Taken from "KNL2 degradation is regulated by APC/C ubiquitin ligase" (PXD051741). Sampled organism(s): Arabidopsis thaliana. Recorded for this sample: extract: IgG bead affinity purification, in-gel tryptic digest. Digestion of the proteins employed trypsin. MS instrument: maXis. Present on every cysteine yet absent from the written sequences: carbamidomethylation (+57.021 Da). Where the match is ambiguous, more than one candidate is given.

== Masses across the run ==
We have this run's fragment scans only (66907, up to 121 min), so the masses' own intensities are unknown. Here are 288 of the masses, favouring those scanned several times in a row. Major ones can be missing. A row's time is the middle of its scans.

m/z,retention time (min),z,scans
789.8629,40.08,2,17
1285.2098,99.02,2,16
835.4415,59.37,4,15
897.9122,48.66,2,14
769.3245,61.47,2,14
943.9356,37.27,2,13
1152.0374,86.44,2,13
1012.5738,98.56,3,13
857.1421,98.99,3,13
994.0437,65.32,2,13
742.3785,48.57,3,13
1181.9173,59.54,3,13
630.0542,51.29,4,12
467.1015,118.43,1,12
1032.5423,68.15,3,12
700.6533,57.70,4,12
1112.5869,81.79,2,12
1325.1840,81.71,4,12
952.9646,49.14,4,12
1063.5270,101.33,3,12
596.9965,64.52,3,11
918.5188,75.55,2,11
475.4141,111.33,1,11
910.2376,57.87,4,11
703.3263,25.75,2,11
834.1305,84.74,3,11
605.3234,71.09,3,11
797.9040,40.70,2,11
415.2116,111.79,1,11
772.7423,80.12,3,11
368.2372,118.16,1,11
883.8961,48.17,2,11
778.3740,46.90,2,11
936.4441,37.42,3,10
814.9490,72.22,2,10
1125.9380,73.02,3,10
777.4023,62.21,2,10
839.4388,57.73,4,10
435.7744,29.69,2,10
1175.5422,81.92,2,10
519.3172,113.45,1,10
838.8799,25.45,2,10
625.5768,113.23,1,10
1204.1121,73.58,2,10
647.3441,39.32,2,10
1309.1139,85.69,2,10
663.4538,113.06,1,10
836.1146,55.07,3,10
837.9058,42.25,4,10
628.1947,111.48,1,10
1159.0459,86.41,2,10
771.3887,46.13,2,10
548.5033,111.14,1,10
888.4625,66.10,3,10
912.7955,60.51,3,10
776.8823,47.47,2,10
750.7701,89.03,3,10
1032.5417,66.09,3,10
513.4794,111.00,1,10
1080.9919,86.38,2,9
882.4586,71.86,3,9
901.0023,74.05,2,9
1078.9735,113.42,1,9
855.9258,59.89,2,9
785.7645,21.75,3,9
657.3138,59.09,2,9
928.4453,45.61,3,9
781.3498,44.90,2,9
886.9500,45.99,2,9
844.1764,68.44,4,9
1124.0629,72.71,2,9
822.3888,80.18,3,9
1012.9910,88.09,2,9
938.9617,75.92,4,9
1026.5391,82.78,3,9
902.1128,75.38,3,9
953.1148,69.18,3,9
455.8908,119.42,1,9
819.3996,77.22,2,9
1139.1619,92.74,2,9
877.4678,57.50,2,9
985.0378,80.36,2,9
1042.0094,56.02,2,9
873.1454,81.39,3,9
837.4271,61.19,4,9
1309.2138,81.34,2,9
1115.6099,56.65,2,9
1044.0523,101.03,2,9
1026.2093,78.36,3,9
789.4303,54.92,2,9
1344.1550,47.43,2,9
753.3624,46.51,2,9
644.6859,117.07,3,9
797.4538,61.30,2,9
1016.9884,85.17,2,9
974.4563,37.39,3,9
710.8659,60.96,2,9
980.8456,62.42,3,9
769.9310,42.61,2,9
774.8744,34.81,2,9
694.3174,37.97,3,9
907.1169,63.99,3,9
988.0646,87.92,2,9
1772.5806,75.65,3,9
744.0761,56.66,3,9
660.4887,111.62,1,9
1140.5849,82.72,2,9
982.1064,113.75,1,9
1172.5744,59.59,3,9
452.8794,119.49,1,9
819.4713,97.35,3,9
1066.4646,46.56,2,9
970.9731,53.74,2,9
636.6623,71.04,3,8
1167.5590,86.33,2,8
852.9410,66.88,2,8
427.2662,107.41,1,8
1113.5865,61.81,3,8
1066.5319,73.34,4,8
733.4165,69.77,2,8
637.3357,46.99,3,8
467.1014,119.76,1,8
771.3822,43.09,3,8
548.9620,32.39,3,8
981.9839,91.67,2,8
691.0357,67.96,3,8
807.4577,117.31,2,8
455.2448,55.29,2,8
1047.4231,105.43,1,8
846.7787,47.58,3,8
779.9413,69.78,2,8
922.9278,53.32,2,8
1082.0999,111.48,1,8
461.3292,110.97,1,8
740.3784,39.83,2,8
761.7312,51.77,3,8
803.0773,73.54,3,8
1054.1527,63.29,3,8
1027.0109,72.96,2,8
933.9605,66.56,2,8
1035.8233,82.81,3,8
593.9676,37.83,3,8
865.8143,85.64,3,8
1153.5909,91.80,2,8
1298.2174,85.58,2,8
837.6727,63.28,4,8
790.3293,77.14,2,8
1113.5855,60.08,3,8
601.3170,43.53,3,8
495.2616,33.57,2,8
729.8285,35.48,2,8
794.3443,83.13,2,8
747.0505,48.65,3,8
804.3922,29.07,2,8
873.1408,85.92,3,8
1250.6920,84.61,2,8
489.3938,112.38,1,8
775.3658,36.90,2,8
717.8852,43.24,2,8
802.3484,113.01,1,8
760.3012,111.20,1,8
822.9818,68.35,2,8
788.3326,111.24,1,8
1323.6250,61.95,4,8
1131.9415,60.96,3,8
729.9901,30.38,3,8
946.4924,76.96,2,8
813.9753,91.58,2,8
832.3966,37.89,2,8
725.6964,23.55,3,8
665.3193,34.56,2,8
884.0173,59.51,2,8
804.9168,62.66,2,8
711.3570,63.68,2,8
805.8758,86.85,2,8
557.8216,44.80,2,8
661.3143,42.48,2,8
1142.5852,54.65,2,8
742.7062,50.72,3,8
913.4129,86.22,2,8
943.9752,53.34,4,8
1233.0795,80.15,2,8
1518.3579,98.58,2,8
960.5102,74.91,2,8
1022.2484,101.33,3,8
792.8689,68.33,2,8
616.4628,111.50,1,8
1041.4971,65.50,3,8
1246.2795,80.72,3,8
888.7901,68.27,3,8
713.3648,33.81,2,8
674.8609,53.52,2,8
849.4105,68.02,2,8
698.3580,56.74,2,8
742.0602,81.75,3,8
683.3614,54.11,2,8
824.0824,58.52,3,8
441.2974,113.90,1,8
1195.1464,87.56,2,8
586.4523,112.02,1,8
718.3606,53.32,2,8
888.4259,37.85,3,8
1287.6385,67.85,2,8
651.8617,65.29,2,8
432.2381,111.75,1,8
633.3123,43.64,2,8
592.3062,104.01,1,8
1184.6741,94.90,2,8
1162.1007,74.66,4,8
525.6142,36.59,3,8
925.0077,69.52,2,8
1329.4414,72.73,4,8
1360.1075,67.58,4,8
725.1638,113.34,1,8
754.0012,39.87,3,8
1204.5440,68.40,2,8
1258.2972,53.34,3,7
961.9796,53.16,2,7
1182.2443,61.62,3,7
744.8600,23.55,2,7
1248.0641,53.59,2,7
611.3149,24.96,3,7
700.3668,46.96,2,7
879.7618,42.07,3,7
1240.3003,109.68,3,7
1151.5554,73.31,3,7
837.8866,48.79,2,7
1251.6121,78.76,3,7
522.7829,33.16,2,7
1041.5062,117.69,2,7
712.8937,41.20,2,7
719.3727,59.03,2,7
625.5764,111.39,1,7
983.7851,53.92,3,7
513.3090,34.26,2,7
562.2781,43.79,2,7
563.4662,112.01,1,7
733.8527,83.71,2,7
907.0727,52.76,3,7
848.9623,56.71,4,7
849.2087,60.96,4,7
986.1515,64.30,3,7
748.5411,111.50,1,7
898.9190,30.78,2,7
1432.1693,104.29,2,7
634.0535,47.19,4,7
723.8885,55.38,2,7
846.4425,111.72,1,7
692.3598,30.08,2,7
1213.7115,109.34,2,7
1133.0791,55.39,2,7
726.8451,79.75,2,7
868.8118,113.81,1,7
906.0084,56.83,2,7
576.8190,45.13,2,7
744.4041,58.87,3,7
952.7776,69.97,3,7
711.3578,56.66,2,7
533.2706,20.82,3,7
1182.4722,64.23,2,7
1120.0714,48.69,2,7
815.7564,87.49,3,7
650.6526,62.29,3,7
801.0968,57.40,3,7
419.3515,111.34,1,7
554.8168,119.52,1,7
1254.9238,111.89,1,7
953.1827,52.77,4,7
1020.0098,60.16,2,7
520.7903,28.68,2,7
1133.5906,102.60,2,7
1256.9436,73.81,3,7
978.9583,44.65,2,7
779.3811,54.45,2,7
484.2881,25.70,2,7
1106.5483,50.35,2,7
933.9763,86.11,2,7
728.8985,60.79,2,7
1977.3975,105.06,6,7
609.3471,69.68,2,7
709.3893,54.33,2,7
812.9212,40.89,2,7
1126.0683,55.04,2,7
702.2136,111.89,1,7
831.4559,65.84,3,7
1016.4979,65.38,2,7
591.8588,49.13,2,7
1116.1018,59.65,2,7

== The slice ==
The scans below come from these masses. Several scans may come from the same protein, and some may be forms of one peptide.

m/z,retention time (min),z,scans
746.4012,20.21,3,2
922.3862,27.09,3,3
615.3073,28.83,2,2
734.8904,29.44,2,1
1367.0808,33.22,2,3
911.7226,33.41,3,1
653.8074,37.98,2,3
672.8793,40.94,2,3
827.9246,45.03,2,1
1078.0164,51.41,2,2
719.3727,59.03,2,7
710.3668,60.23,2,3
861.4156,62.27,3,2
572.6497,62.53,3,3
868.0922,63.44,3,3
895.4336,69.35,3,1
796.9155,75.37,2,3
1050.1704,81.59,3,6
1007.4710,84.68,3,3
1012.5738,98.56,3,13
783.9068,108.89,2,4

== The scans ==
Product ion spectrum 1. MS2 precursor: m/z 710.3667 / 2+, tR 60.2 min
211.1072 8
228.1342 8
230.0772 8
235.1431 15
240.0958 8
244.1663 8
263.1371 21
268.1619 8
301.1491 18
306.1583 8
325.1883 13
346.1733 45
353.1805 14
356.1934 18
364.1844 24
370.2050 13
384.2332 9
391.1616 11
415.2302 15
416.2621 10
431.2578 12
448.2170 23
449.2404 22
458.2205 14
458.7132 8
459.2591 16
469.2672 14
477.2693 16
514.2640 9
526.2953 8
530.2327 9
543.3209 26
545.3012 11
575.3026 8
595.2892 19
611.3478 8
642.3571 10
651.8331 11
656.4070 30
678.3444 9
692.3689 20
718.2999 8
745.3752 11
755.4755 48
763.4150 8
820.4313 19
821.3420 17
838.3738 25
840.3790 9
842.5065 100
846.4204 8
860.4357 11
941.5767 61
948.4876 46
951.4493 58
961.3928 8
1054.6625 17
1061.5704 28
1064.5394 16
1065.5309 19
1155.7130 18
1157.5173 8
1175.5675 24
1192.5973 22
Peptide: VQQLLQDFFN(-nh3)GK - 70%
From: Heat shock 70 kDa protein 1 (HSP70-1, P22953) (or a close relative), if the peptide is right
Peak annotations:
- y3, 301.1491
- y4, 448.2170
- y5, 595.2892
- y7, 838.3738
- y8, 951.4493
- y9, 1064.5394
- y10, 1192.5973
- b2, 228.1342
- b3, 356.1934
- y7-NH3, 821.3420
- y10-NH3, 1175.5675
- y11-H2O^2+, 651.8331
- b2-NH3, 211.1072
- int QQL, 370.2050
- int QDF, 391.1616

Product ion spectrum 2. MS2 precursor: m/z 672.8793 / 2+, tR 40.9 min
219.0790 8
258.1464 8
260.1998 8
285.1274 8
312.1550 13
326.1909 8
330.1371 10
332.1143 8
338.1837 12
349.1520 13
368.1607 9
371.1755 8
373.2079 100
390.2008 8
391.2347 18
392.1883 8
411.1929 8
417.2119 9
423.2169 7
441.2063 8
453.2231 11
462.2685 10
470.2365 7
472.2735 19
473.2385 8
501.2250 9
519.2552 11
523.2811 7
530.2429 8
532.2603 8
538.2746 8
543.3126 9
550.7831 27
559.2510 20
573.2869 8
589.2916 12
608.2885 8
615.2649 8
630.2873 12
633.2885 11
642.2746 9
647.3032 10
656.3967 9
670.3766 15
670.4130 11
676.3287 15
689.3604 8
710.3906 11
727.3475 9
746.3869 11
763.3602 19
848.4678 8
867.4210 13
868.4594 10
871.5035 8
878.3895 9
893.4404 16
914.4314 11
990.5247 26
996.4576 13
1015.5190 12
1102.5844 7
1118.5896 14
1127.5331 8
Peptide: ILQGYNIAVPEK - 99%
From: Embryo defective 1381 (AN1_LOCUS9551, A0A654EXT0)
Peak annotations:
- y3, 373.2079
- y4, 472.2735
- y5, 543.3126
- y6, 656.3967
- y9, 990.5247
- y10, 1118.5896
- b6, 689.3604
- y2-H2O, 258.1464
- int QGY, 349.1520

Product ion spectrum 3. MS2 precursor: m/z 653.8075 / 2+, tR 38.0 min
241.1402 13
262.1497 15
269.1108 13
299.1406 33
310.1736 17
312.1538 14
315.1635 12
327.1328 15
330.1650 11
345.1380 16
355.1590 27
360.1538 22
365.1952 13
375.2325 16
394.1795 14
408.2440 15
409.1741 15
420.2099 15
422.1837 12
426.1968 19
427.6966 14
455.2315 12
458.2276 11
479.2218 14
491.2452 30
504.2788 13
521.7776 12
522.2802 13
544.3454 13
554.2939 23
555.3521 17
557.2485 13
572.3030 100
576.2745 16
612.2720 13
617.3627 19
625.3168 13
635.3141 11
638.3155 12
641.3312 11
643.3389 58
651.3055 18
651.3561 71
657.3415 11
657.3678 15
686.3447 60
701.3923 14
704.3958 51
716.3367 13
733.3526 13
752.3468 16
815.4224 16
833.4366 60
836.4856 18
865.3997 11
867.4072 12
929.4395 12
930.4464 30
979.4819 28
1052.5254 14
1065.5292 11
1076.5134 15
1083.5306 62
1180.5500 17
Peptide: ETFGWNPQEAK - 90%
From: Embryo defective 1381 (AN1_LOCUS9551, A0A654EXT0)
Peak annotations:
- y5, 572.3030
- y6, 686.3447
- y8, 929.4395
- y9, 1076.5134
- y3-NH3, 330.1650
- y4-NH3, 458.2276
- y5-H2O, 554.2939
- b3-H2O, 360.1538
Probable second peptide in the scan: YYLNNFADGTK, charge 2, m/z 653.31; its peaks: b2 327.1328, y4 420.2099, y5 491.2452, y6 638.3155, y9 979.4819

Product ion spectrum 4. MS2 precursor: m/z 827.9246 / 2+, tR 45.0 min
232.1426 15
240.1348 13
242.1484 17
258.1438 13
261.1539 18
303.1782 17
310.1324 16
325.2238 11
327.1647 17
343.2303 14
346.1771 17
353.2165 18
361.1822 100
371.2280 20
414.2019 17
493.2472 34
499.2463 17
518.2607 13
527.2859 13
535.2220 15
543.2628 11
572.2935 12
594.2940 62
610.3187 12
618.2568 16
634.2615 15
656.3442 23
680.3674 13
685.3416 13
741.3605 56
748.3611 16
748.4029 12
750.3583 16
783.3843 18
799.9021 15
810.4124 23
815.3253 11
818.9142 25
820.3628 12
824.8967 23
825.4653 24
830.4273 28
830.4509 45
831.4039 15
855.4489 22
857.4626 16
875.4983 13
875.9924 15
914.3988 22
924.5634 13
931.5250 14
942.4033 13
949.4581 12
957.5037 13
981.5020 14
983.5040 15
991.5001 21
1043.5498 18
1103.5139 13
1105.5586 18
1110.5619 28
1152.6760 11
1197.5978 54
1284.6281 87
Peptide: LGSISSQQIFTTMNK - 99%
From: Embryo defective 1381 (AN1_LOCUS9551, A0A654EXT0)
Peak annotations:
- y2, 261.1539
- y4, 493.2472
- y5, 594.2940
- y6, 741.3605
- y9, 1110.5619
- y10, 1197.5978
- y11, 1284.6281
- b3, 258.1438
- b4, 371.2280
- b3-H2O, 240.1348
- b4-H2O, 353.2165
- b6-H2O, 527.2859
- b8-H2O, 783.3843
- b10-H2O, 1043.5498
- prec-H2O^2+, 818.9142

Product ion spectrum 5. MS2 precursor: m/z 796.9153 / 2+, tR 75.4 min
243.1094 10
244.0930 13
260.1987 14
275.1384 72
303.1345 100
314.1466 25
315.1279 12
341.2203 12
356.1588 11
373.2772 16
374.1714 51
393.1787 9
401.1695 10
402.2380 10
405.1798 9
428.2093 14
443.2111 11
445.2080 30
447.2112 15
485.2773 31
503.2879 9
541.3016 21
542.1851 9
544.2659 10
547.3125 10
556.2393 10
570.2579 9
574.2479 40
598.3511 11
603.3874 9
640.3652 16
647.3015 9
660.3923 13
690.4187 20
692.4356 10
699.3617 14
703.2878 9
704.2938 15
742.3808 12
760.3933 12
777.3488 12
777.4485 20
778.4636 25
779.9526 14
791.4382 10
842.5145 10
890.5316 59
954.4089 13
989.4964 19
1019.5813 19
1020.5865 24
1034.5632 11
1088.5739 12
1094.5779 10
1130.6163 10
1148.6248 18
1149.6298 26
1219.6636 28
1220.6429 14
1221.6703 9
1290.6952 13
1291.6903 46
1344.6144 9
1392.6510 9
Peptide: (+26)-EFAAEEISSMVLIK - 90%
From: Heat shock 70 kDa protein 1 (HSP70-1, P22953)
Peak annotations:
- y2, 260.1987
- y3, 373.2772
- y5, 603.3874
- y6, 690.4187
- y7, 777.4485
- y8, 890.5316
- y9, 1019.5813
- y10, 1148.6248
- y11, 1219.6636
- y12, 1290.6952
- b2, 303.1345
- b3, 374.1714
- b4, 445.2080
- b5, 574.2479
- b6, 703.2878
- y10-H2O, 1130.6163
- b3-H2O, 356.1588
- b5-H2O, 556.2393
- a2, 275.1384
- int SSMV, 405.1798
- int AEEI, 443.2111
- y9 isotope, 1020.5865

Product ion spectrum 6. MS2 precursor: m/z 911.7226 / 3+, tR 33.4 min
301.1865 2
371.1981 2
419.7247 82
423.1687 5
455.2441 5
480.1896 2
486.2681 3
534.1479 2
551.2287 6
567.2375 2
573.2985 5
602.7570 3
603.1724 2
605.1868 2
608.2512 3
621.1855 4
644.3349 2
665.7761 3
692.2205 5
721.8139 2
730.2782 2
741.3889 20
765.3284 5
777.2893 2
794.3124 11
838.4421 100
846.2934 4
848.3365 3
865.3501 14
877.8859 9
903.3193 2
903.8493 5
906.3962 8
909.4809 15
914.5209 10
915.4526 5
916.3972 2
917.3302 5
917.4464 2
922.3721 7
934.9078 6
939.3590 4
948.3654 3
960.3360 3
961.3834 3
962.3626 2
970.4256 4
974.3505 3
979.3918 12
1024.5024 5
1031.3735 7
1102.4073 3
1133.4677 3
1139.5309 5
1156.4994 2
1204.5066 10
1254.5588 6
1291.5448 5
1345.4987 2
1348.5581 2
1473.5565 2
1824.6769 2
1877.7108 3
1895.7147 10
Peptide: MYQGAGGEAGGPGASGMDDDAPPASGGAGPK - 99%
From: Heat shock 70 kDa protein 1 (HSP70-1, P22953)
Peak annotations:
- y3, 301.1865
- y6, 486.2681
- y7, 573.2985
- y8, 644.3349
- y9, 741.3889
- y9^2+, 371.1981
- y10, 838.4421
- y10^2+, 419.7247
- y11, 909.4809
- y11^2+, 455.2441
- y12, 1024.5024
- y13, 1139.5309
- y14, 1254.5588
- y16^2+, 721.8139
- y17^2+, 765.3284
- y20^2+, 877.8859
- y21^2+, 906.3962
- y22^2+, 934.9078
- y23^2+, 970.4256
- b3, 423.1687
- b4, 480.1896
- b5, 551.2287
- b6, 608.2512
- b8, 794.3124
- b9, 865.3501
- b10, 922.3721
- b11, 979.3918
- b13, 1133.4677
- b14, 1204.5066
- b15, 1291.5448
- b16, 1348.5581
- b20, 1824.6769
- b21, 1895.7147
- b8-NH3, 777.2893
- b11-H2O, 961.3834
- b11-NH3, 962.3626
- b21-H2O, 1877.7108

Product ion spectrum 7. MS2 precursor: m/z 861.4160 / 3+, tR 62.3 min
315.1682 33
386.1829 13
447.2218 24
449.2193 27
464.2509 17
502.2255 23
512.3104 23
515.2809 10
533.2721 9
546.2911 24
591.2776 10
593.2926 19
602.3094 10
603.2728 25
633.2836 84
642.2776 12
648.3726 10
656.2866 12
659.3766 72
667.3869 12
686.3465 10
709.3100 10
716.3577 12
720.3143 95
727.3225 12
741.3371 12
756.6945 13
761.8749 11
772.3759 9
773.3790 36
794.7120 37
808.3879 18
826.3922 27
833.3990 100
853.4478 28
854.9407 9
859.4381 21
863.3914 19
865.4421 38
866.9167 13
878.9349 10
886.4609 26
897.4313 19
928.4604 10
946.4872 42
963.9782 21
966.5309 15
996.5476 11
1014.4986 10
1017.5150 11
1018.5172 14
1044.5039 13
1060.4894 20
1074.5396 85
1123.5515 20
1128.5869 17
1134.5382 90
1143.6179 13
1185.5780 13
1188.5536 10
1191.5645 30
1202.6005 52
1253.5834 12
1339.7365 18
Peptide: unassigned

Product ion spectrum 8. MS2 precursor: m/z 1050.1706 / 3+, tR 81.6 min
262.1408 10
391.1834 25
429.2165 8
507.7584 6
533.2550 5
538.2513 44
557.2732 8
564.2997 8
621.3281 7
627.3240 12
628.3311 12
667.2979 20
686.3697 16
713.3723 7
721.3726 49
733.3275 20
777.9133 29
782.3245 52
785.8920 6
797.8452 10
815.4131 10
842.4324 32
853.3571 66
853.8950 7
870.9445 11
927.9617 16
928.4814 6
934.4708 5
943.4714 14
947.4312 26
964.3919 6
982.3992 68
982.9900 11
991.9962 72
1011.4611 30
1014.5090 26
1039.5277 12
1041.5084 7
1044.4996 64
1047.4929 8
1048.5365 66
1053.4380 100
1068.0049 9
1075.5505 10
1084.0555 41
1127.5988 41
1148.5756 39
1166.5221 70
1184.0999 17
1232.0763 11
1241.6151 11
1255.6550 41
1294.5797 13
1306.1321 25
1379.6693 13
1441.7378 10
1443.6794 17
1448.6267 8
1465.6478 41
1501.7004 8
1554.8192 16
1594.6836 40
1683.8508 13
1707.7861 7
Peptide: KIEDSIEQAIQWLEGNQLAEADEFEDK - 99%
From: Heat shock 70 kDa protein 1 (HSP70-1, P22953)
Peak annotations:
- y2, 262.1408
- y3, 391.1834
- y4, 538.2513
- y5, 667.2979
- y6, 782.3245
- y7, 853.3571
- y8, 982.3992
- y9, 1053.4380
- y10, 1166.5221
- y11, 1294.5797
- y13, 1465.6478
- y13^2+, 733.3275
- y14, 1594.6836
- y14^2+, 797.8452
- y15, 1707.7861
- y16^2+, 947.4312
- y17^2+, 1011.4611
- y18^2+, 1068.0049
- y21^2+, 1232.0763
- b6, 686.3697
- b7, 815.4131
- b8, 943.4714
- b9, 1014.5090
- b9^2+, 507.7584
- b10, 1127.5988
- b10^2+, 564.2997
- b11, 1255.6550
- b11^2+, 628.3311
- b12, 1441.7378
- b12^2+, 721.3726
- b13, 1554.8192
- b13^2+, 777.9133
- b14, 1683.8508
- b14^2+, 842.4324
- b15^2+, 870.9445
- b16^2+, 927.9617
- b17^2+, 991.9962
- b18^2+, 1048.5365
- b19^2+, 1084.0555
- b20^2+, 1148.5756
- b21^2+, 1184.0999
- b22^2+, 1241.6151
- b23^2+, 1306.1321
- b24^2+, 1379.6693
- b26^2+, 1501.7004
- y8-H2O, 964.3919
- y13-NH3, 1448.6267
- b17-H2O^2+, 982.9900
- b18-H2O^2+, 1039.5277
- b19-NH3^2+, 1075.5505
- prec-NH3^3+, 1044.4996
- int WLE, 429.2165
- int QWLE, 557.2732

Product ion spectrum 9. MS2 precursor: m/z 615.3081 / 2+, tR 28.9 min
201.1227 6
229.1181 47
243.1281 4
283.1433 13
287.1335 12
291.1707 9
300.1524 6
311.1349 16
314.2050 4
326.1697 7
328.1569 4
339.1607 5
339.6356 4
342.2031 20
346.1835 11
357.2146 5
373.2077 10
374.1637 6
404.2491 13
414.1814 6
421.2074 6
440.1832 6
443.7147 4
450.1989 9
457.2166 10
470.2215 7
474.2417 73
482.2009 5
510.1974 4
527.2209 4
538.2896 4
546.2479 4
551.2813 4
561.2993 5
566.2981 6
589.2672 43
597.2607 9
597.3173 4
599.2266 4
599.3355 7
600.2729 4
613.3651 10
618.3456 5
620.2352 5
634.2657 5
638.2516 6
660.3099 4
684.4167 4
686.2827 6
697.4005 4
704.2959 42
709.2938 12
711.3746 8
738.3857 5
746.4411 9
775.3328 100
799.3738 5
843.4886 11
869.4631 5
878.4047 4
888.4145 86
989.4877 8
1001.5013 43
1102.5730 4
Peptide: VEIIAN(deam)DQGNR - 99%
From: Heat shock 70 kDa protein 1 (HSP70-1, P22953) (or a close relative)
Peak annotations:
- y3, 346.1835
- y4, 474.2417
- y5, 589.2672
- y6, 704.2959
- y7, 775.3328
- y8, 888.4145
- y9, 1001.5013
- b2, 229.1181
- b3, 342.2031
- y4-NH3, 457.2166
- y6-H2O, 686.2827
- a2, 201.1227
- a3, 314.2050

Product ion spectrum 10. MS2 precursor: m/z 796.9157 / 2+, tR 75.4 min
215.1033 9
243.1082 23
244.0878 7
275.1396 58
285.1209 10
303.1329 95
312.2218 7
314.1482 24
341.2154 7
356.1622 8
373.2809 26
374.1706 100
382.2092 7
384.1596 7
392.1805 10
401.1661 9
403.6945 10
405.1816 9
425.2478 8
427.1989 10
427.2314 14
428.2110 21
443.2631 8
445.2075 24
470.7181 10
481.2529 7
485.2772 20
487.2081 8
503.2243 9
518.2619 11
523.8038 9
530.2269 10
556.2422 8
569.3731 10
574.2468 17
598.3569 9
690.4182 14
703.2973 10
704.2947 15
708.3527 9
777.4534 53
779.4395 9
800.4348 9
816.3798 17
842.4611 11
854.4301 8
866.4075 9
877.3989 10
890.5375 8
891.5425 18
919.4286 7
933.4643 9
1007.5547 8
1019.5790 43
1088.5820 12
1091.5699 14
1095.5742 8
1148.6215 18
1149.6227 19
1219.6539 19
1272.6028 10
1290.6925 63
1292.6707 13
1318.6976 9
The same precursor as scan 5 and at about the same time. The peaks in common include scan 5's y3, y6, y7, y8, y9, y10, y11 and y12.
Peptide: (+26)-EFAAEEISSMVLIK - 85%
From: Heat shock 70 kDa protein 1 (HSP70-1, P22953)
Peak annotations:
- y3, 373.2809
- y6, 690.4182
- y7, 777.4534
- y8, 890.5375
- y9, 1019.5790
- y10, 1148.6215
- y11, 1219.6539
- y12, 1290.6925
- b2, 303.1329
- b3, 374.1706
- b4, 445.2075
- b5, 574.2468
- b6, 703.2973
- b7, 816.3798
- b2-H2O, 285.1209
- b3-H2O, 356.1622
- b4-H2O, 427.1989
- b5-H2O, 556.2422
- a2, 275.1396
- int AAEE, 401.1661
- int SSMV, 405.1816
- y10 isotope, 1149.6227

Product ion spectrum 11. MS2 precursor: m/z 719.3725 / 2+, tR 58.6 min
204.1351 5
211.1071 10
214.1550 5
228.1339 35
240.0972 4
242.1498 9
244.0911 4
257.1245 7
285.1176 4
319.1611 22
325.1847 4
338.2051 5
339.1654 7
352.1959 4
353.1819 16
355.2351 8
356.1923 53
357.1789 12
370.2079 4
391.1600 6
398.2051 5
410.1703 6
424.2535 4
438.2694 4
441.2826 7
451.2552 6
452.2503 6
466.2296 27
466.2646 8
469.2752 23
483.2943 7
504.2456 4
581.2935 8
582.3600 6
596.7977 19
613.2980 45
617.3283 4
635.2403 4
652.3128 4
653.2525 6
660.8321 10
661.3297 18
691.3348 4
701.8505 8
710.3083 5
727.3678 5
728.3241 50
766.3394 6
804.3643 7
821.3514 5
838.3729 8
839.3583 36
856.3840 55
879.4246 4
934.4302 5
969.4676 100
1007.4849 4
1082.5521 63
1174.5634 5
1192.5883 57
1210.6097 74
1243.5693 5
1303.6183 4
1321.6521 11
Peptide: VQQLLQDFFN(deam)GK - 99%
From: Heat shock 70 kDa protein 1 (HSP70-1, P22953) (or a close relative)
Peak annotations:
- y2, 204.1351
- y3, 319.1611
- y4, 466.2296
- y5, 613.2980
- y6, 728.3241
- y7, 856.3840
- y8, 969.4676
- y9, 1082.5521
- y10, 1210.6097
- b2, 228.1339
- b3, 356.1923
- b4, 469.2752
- b5, 582.3600
- y6-H2O, 710.3083
- y7-H2O, 838.3729
- y7-NH3, 839.3583
- y10-H2O, 1192.5883
- y10-H2O^2+, 596.7977
- y11-NH3, 1321.6521
- y11-H2O^2+, 660.8321
- y11-NH3^2+, 661.3297
- b2-NH3, 211.1071
- b3-NH3, 339.1654
- b4-NH3, 452.2503
- a4, 441.2826
- int QL-CO, 214.1550
- int QL, 242.1498
- int QD, 244.0911
- int QQ, 257.1245
- int QLL, 355.2351
- int LQD, 357.1789
- int QQL, 370.2079
- int QDF, 391.1600
- int DFF, 410.1703
- int QQLL, 483.2943
- int LQDF, 504.2456

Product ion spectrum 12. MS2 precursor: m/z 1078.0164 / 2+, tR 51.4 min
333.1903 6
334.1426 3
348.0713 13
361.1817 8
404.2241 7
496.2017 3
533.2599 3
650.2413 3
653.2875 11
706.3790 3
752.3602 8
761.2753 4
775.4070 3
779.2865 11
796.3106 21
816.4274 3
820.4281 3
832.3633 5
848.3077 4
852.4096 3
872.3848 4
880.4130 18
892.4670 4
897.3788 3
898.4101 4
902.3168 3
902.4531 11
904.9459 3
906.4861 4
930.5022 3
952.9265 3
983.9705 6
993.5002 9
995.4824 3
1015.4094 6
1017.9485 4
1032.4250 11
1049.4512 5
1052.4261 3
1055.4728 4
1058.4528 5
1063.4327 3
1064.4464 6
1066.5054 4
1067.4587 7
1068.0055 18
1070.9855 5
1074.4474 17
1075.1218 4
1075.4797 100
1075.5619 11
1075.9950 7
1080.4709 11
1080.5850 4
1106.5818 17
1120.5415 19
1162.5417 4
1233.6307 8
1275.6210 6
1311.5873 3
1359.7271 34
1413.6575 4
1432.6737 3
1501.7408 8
Peptide: STYSDNQPGVLIQVYEGER - 99%
From: Heat shock 70 kDa protein 1 (HSP70-1, P22953) (or a close relative)
Peak annotations:
- y3, 361.1817
- y5, 653.2875
- y6, 752.3602
- y7, 880.4130
- y8, 993.5002
- y9, 1106.5818
- y12, 1359.7271
- y16^2+, 902.4531
- y17^2+, 983.9705
- b7, 796.3106
- b10, 1049.4512
- b11, 1162.5417
- b12, 1275.6210
- b3-H2O, 334.1426
- b6-H2O, 650.2413
- b7-NH3, 779.2865
- b10-NH3, 1032.4250

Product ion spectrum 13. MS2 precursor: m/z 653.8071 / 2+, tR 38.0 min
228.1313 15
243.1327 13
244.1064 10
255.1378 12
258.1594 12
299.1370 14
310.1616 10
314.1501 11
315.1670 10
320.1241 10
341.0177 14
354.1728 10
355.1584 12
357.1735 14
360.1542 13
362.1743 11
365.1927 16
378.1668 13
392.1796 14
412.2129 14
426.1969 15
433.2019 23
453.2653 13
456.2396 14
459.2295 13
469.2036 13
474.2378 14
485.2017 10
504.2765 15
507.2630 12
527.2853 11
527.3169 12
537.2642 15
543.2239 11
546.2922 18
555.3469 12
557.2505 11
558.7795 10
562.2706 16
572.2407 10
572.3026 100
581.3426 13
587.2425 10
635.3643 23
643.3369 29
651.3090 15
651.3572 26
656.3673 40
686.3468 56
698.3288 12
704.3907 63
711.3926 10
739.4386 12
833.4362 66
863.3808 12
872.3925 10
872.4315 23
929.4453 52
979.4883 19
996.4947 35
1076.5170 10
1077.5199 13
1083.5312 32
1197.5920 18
Same precursor as scan 3 and at about the same time. Shared peaks include that scan's y5, y6, y8 and y9.
Peptide: ETFGWNPQEAK - 99%
From: Embryo defective 1381 (AN1_LOCUS9551, A0A654EXT0)
Peak annotations:
- y5, 572.3026
- y6, 686.3468
- y7, 872.4315
- y8, 929.4453
- y9, 1076.5170
- b3, 378.1668
- b3-H2O, 360.1542
- int PQE, 355.1584
- int PQEA, 426.1969
- int NPQE, 469.2036

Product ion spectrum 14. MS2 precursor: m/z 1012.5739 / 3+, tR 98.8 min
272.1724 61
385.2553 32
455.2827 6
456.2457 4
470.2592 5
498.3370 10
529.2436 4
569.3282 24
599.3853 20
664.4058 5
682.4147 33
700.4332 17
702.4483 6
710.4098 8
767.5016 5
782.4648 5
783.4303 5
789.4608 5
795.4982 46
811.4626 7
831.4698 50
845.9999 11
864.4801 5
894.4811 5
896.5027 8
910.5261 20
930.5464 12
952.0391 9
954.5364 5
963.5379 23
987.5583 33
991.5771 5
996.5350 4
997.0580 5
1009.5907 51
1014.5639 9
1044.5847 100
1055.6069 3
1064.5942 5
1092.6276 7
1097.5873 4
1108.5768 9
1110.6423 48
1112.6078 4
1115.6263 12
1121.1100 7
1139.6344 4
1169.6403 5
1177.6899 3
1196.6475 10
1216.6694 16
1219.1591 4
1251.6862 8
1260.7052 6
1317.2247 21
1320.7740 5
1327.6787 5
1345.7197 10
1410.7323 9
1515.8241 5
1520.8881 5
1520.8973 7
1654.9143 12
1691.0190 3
Peptide: VQDLLLLDVTPLSLGLETAGGVMTTLIPR - 99%
From: Heat shock 70 kDa protein 1 (HSP70-1, P22953)
Peak annotations:
- y2, 272.1724
- y3, 385.2553
- y4, 498.3370
- y5, 599.3853
- y6, 700.4332
- y7, 831.4698
- y8, 930.5464
- y9, 987.5583
- y10, 1044.5847
- y11, 1115.6263
- y12, 1216.6694
- y13, 1345.7197
- y15, 1515.8241
- y19^2+, 963.5379
- y22^2+, 1121.1100
- b4, 456.2457
- b5, 569.3282
- b6, 682.4147
- b7, 795.4982
- b8, 910.5261
- b9, 1009.5907
- b10, 1110.6423
- b12, 1320.7740
- b14, 1520.8973
- b16, 1691.0190
- y13-H2O, 1327.6787
- y19-H2O^2+, 954.5364
- y22-NH3^2+, 1112.6078
- b6-H2O, 664.4058
- b9-H2O, 991.5771
- b10-H2O, 1092.6276
- a7, 767.5016
- int DLLL, 455.2827
- int QDLL, 470.2592

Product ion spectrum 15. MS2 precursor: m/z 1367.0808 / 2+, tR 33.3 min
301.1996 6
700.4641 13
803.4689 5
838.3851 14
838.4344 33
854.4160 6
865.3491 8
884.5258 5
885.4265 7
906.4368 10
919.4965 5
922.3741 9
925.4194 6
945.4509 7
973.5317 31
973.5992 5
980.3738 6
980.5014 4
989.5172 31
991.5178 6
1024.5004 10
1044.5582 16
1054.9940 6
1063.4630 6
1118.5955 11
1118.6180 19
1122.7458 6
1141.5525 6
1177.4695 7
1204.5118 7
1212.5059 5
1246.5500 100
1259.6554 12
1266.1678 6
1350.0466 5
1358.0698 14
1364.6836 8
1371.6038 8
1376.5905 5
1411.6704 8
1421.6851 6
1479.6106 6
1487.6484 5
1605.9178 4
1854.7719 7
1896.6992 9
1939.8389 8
The same neutral mass as scan 6, at another charge and at about the same time. Recurring here: scan 6's b9, b10, b14, y10 and y12.
Peptide: MYQGAGGEAGGPGASGMDDDAPPASGGAGPK - 90%
From: Heat shock 70 kDa protein 1 (HSP70-1, P22953)
Peak annotations:
- y10, 838.4344
- y12, 1024.5004
- y23, 1939.8389
- y25^2+, 1063.4630
- b9, 865.3491
- b10, 922.3741
- b14, 1204.5118
- b17, 1479.6106
- prec-H2O^2+, 1358.0698

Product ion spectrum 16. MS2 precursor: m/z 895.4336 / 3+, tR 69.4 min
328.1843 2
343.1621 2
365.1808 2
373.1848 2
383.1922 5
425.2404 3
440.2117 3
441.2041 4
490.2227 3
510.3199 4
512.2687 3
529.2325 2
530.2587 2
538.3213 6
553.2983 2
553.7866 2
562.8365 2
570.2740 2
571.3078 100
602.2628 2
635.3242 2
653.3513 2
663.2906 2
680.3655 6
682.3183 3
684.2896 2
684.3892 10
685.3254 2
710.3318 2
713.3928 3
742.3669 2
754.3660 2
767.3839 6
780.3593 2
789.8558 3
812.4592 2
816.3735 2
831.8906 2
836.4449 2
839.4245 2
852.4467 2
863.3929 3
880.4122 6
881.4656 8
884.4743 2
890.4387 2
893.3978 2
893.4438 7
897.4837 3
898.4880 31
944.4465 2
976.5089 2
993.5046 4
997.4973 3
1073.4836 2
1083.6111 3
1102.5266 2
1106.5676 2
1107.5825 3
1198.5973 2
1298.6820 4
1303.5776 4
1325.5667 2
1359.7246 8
Peptide: (+26)-EQVFSTYSDNQPGVLIQVYEGER - 40%
From: Heat shock 70 kDa protein 1 (HSP70-1, P22953) (or a close relative), if the peptide is right
Peak annotations:
- y4, 490.2227
- y7, 880.4122
- y8, 993.5046
- y9, 1106.5676
- y9^2+, 553.7866
- y12, 1359.7246
- y12^2+, 680.3655
- b3, 383.1922
- b4, 530.2587
- b11, 1325.5667
- y16-H2O^2+, 893.4438
- b3-H2O, 365.1808
- b7-H2O, 863.3929

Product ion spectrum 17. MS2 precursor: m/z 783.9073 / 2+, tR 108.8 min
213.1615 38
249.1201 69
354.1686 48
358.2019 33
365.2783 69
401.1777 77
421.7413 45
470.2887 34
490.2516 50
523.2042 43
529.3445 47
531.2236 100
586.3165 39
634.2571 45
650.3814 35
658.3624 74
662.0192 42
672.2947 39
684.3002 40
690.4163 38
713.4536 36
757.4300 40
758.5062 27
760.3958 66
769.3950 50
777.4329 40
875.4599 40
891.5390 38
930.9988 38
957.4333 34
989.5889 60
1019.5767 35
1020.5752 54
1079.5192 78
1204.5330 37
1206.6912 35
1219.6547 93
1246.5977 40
Peptide: unknown

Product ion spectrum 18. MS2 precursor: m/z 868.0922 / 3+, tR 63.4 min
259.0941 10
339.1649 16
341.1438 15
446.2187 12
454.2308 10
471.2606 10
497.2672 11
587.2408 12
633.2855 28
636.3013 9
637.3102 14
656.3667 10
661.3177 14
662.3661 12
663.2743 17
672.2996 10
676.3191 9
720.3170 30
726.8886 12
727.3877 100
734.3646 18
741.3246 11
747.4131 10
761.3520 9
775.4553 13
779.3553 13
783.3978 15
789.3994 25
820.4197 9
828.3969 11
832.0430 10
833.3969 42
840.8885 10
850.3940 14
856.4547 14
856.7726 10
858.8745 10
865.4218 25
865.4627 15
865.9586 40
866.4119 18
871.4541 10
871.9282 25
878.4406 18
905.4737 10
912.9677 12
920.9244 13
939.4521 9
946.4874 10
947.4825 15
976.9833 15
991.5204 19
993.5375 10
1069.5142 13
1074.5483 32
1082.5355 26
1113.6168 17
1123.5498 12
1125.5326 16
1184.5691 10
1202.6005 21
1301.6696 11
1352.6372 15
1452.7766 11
Peptide: (ac)-SINPDEAVAYGAAVQGAILSGEGNEK - 35%
From: Heat shock 70 kDa protein 1 (HSP70-1, P22953), if the peptide is right
Peak annotations:
- y6, 633.2855
- y7, 720.3170
- y8, 833.3969
- y9, 946.4874
- y11, 1074.5483
- y12, 1202.6005
- y13, 1301.6696
- y23^2+, 1123.5498
- b4, 454.2308
- b9, 939.4521
- b3-H2O, 339.1649
- b8-H2O, 850.3940

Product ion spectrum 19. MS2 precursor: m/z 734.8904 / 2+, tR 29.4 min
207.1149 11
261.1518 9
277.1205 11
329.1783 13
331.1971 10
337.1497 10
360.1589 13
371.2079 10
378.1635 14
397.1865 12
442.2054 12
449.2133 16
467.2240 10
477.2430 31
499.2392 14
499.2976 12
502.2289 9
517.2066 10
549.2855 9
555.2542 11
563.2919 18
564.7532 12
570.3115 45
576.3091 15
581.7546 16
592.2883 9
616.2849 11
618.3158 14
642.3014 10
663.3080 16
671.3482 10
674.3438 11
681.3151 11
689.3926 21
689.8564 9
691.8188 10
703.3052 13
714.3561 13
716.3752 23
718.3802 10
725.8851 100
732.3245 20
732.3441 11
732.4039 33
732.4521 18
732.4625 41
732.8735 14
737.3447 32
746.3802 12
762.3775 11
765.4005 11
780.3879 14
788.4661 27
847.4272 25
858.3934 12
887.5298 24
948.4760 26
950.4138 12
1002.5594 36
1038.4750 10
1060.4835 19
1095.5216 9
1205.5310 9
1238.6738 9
Peptide: (ac)-STVHDVVLVGGSTR - 80%
From: Heat shock 70 kDa protein 1 (HSP70-1, P22953), if the peptide is right
Peak annotations:
- y5, 477.2430
- y6, 576.3091
- y7, 689.3926
- y8, 788.4661
- y9, 887.5298
- y10, 1002.5594
- y11^2+, 570.3115
- y12, 1238.6738
- b4, 467.2240
- b6, 681.3151
- b7, 780.3879
- b4-H2O, 449.2133
- b6-H2O, 663.3080
- b7-H2O, 762.3775
- prec-H2O^2+, 725.8851

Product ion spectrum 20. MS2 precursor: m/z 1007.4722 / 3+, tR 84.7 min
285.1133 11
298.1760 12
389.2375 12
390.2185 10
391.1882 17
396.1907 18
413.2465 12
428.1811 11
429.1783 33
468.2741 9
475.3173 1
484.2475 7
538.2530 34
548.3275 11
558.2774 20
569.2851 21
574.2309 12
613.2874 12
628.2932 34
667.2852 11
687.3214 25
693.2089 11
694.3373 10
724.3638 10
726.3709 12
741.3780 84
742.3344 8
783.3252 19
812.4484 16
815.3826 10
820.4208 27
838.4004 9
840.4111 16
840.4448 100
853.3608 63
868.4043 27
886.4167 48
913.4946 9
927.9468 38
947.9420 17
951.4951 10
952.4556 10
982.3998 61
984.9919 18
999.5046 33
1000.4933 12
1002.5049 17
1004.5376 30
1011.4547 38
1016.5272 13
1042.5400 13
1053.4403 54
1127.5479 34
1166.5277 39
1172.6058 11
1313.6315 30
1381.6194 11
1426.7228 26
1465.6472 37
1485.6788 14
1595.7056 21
Relative to scan 8, this peptide measures about 128.10 Da lighter. Shared peaks include that scan's y4, y5, y7, y8, y9, y10, y13 and y17^2+. Moved by the same mass: scan 8's b6 to 558.2774 (b5 here), b7 to 687.3214 (b6 here), b8 to 815.3826 (b7 here), b9 to 886.4167 (b8 here), b10 to 999.5046 (b9 here).
Peptide: IEDSIEQAIQWLEGNQLAEADEFEDK - 99%
From: Heat shock 70 kDa protein 1 (HSP70-1, P22953)
Peak annotations:
- y3, 391.1882
- y4, 538.2530
- y5, 667.2852
- y7, 853.3608
- y8, 982.3998
- y9, 1053.4403
- y10, 1166.5277
- y13, 1465.6472
- y17^2+, 1011.4547
- b5, 558.2774
- b6, 687.3214
- b7, 815.3826
- b8, 886.4167
- b9, 999.5046
- b10, 1127.5479
- b11, 1313.6315
- b12, 1426.7228
- b8-H2O, 868.4043

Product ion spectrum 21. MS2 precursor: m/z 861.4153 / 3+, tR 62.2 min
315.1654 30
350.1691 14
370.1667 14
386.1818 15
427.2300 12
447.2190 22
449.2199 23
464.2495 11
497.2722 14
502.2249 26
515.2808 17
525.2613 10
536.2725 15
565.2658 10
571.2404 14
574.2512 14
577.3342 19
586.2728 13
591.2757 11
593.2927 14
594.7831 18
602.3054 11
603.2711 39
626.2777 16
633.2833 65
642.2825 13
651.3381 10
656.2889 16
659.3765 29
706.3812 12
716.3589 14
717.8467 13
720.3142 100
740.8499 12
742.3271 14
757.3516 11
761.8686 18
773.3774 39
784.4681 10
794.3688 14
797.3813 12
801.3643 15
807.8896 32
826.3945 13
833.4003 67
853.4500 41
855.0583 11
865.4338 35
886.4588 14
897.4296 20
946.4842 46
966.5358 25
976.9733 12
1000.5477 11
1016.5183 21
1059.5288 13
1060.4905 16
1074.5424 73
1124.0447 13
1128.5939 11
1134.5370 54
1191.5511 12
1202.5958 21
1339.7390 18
Peptide: not identified

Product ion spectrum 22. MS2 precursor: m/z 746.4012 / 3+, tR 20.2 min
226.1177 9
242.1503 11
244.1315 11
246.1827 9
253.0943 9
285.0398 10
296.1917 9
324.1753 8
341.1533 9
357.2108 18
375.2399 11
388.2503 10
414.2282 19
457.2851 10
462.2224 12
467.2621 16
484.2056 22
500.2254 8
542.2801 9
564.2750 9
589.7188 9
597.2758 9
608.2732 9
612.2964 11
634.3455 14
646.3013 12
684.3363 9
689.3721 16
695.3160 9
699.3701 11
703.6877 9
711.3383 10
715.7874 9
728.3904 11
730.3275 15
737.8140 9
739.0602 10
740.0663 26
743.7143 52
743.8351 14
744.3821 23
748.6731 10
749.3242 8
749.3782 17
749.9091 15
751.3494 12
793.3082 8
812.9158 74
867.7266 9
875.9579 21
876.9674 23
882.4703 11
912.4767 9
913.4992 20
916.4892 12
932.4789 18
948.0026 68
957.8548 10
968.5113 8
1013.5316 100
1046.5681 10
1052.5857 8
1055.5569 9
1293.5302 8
Peptide: ATAVAAKPEEQKPNSNNIQVK - 99%
From: Protein WVD2-like 4 (WDL4, Q9SJ62)
Peak annotations:
- y2, 246.1827
- y8, 916.4892
- y9, 1013.5316
- y14^2+, 812.9158
- y15^2+, 876.9674
- y16^2+, 912.4767
- y17^2+, 948.0026
- b3, 244.1315
- b5, 414.2282
- b10, 968.5113
- b18^2+, 932.4789
- y3-NH3, 357.2108
- b3-H2O, 226.1177
- b6-H2O, 467.2621
- int AVA, 242.1503
- int PEEQ, 484.2056
- int PEEQK, 612.2964

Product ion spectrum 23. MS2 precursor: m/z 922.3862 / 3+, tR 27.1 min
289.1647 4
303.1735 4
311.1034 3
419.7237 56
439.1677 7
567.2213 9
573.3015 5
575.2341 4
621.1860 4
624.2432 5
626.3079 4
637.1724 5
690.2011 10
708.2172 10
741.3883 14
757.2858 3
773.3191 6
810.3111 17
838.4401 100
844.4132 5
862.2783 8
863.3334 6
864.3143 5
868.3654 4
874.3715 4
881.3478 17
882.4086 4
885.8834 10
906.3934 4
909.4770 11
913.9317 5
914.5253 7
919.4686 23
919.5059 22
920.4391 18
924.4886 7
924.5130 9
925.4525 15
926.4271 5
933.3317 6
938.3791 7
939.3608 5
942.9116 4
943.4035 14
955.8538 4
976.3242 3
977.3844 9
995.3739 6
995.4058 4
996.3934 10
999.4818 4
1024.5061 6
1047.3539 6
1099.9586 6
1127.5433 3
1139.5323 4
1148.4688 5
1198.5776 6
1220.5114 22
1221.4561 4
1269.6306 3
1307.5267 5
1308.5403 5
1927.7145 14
Against scan 6, the neutral mass is about 31.99 Da heavier. The peaks in common include that scan's y7, y9, y10, y10^2+, y11, y12 and y13. Moved by the same mass: scan 6's b21 to 1927.7145.
Peptide: M(ox)YQGAGGEAGGPGASGM(ox)DDDAPPASGGAGPK - 99%
From: Heat shock 70 kDa protein 1 (HSP70-1, P22953)
Peak annotations:
- y7, 573.3015
- y9, 741.3883
- y10, 838.4401
- y10^2+, 419.7237
- y11, 909.4770
- y12, 1024.5061
- y13, 1139.5323
- y17^2+, 773.3191
- y20^2+, 885.8834
- y22^2+, 942.9116
- y26^2+, 1099.9586
- b2, 311.1034
- b3, 439.1677
- b5, 567.2213
- b6, 624.2432
- b8, 810.3111
- b9, 881.3478
- b10, 938.3791
- b11, 995.3739
- b14, 1220.5114
- b15, 1307.5267
- b21, 1927.7145
- b9-H2O, 863.3334
- b9-NH3, 864.3143
- b10-CH4SO, 874.3715
- b11-H2O, 977.3844
- b15 isotope, 1308.5403

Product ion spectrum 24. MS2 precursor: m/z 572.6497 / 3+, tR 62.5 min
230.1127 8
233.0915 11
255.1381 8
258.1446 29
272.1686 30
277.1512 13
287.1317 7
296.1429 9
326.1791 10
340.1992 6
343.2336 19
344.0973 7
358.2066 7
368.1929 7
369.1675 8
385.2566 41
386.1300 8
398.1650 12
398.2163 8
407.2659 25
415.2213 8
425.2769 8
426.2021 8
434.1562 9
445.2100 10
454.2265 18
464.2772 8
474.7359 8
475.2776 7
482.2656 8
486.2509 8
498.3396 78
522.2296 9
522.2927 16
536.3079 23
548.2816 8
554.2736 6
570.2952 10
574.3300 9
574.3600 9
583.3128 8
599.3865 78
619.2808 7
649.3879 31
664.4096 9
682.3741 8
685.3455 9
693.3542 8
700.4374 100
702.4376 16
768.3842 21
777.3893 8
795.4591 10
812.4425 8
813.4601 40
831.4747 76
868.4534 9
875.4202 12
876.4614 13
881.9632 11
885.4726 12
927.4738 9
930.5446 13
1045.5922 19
Compared with scan 14, this peptide measures about 1319.77 Da lighter. Shared peaks include scan 14's y2, y3, y4, y5, y6, y7 and y8.
Peptide: SLGLETAGGVMTTLIPR - 99%
From: Heat shock 70 kDa protein 1 (HSP70-1, P22953)
Peak annotations:
- y2, 272.1686
- y3, 385.2566
- y4, 498.3396
- y5, 599.3865
- y6, 700.4374
- y7, 831.4747
- y8, 930.5446
- b3, 258.1446
- b10, 885.4726
- y7-H2O, 813.4601
- b5-H2O, 482.2656
- b6-H2O, 583.3128
- b9-H2O, 768.3842
- int TAG, 230.1127
- int LETA, 415.2213
- int TLIP, 425.2769

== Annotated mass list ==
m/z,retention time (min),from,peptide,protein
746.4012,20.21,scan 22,ATAVAAKPEEQKPNSNNIQVK,WDL4
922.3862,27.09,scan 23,M(ox)YQGAGGEAGGPGASGM(ox)DDDAPPASGGAGPK,HSP70-1
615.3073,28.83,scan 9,VEIIAN(deam)DQGNR,HSP70-1 (or a close relative)
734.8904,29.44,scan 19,(ac)-STVHDVVLVGGSTR (uncertain),"HSP70-1, if the peptide is right"
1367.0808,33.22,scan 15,MYQGAGGEAGGPGASGMDDDAPPASGGAGPK,HSP70-1
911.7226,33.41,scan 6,MYQGAGGEAGGPGASGMDDDAPPASGGAGPK,HSP70-1
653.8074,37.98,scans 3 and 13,ETFGWNPQEAK,Embryo defective 1381 (A0A654EXT0)
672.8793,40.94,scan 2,ILQGYNIAVPEK,Embryo defective 1381 (A0A654EXT0)
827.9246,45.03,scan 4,LGSISSQQIFTTMNK,Embryo defective 1381 (A0A654EXT0)
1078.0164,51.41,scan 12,STYSDNQPGVLIQVYEGER,HSP70-1 (or a close relative)
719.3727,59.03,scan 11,VQQLLQDFFN(deam)GK,HSP70-1 (or a close relative)
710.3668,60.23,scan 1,VQQLLQDFFN(-nh3)GK (uncertain),"HSP70-1 (or a close relative), if the peptide is right"
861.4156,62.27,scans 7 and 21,not assigned,-
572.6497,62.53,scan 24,SLGLETAGGVMTTLIPR,HSP70-1
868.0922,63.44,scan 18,(ac)-SINPDEAVAYGAAVQGAILSGEGNEK (only a guess),"HSP70-1, if the peptide is right"
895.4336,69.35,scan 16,(+26)-EQVFSTYSDNQPGVLIQVYEGER (only a guess),"HSP70-1 (or a close relative), if the peptide is right"
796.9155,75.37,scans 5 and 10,(+26)-EFAAEEISSMVLIK,HSP70-1
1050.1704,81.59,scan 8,KIEDSIEQAIQWLEGNQLAEADEFEDK,HSP70-1
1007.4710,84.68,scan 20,IEDSIEQAIQWLEGNQLAEADEFEDK,HSP70-1
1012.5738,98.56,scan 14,VQDLLLLDVTPLSLGLETAGGVMTTLIPR,HSP70-1
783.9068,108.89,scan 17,not assigned,-

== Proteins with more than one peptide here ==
- Scans 2, 3, 4 and 13: 3 peptides of Embryo defective 1381 (AN1_LOCUS9551, A0A654EXT0). These scans cover residues 114-128, 139-150 and 331-341 of its 581 residues.
- Scans 5, 6, 8, 9, 10, 11, 12, 14, 15, 20, 23 and 24: 9 peptides of Heat shock 70 kDa protein 1 (HSP70-1, P22953). These scans cover residues 29-39, 117-130, 352-363, 394-422, 435-453, 575-601 and 616-646 of its 651 residues. 3 of the peptides could also come from a close relative. Scans 1, 16, 18 and 19 may belong here too.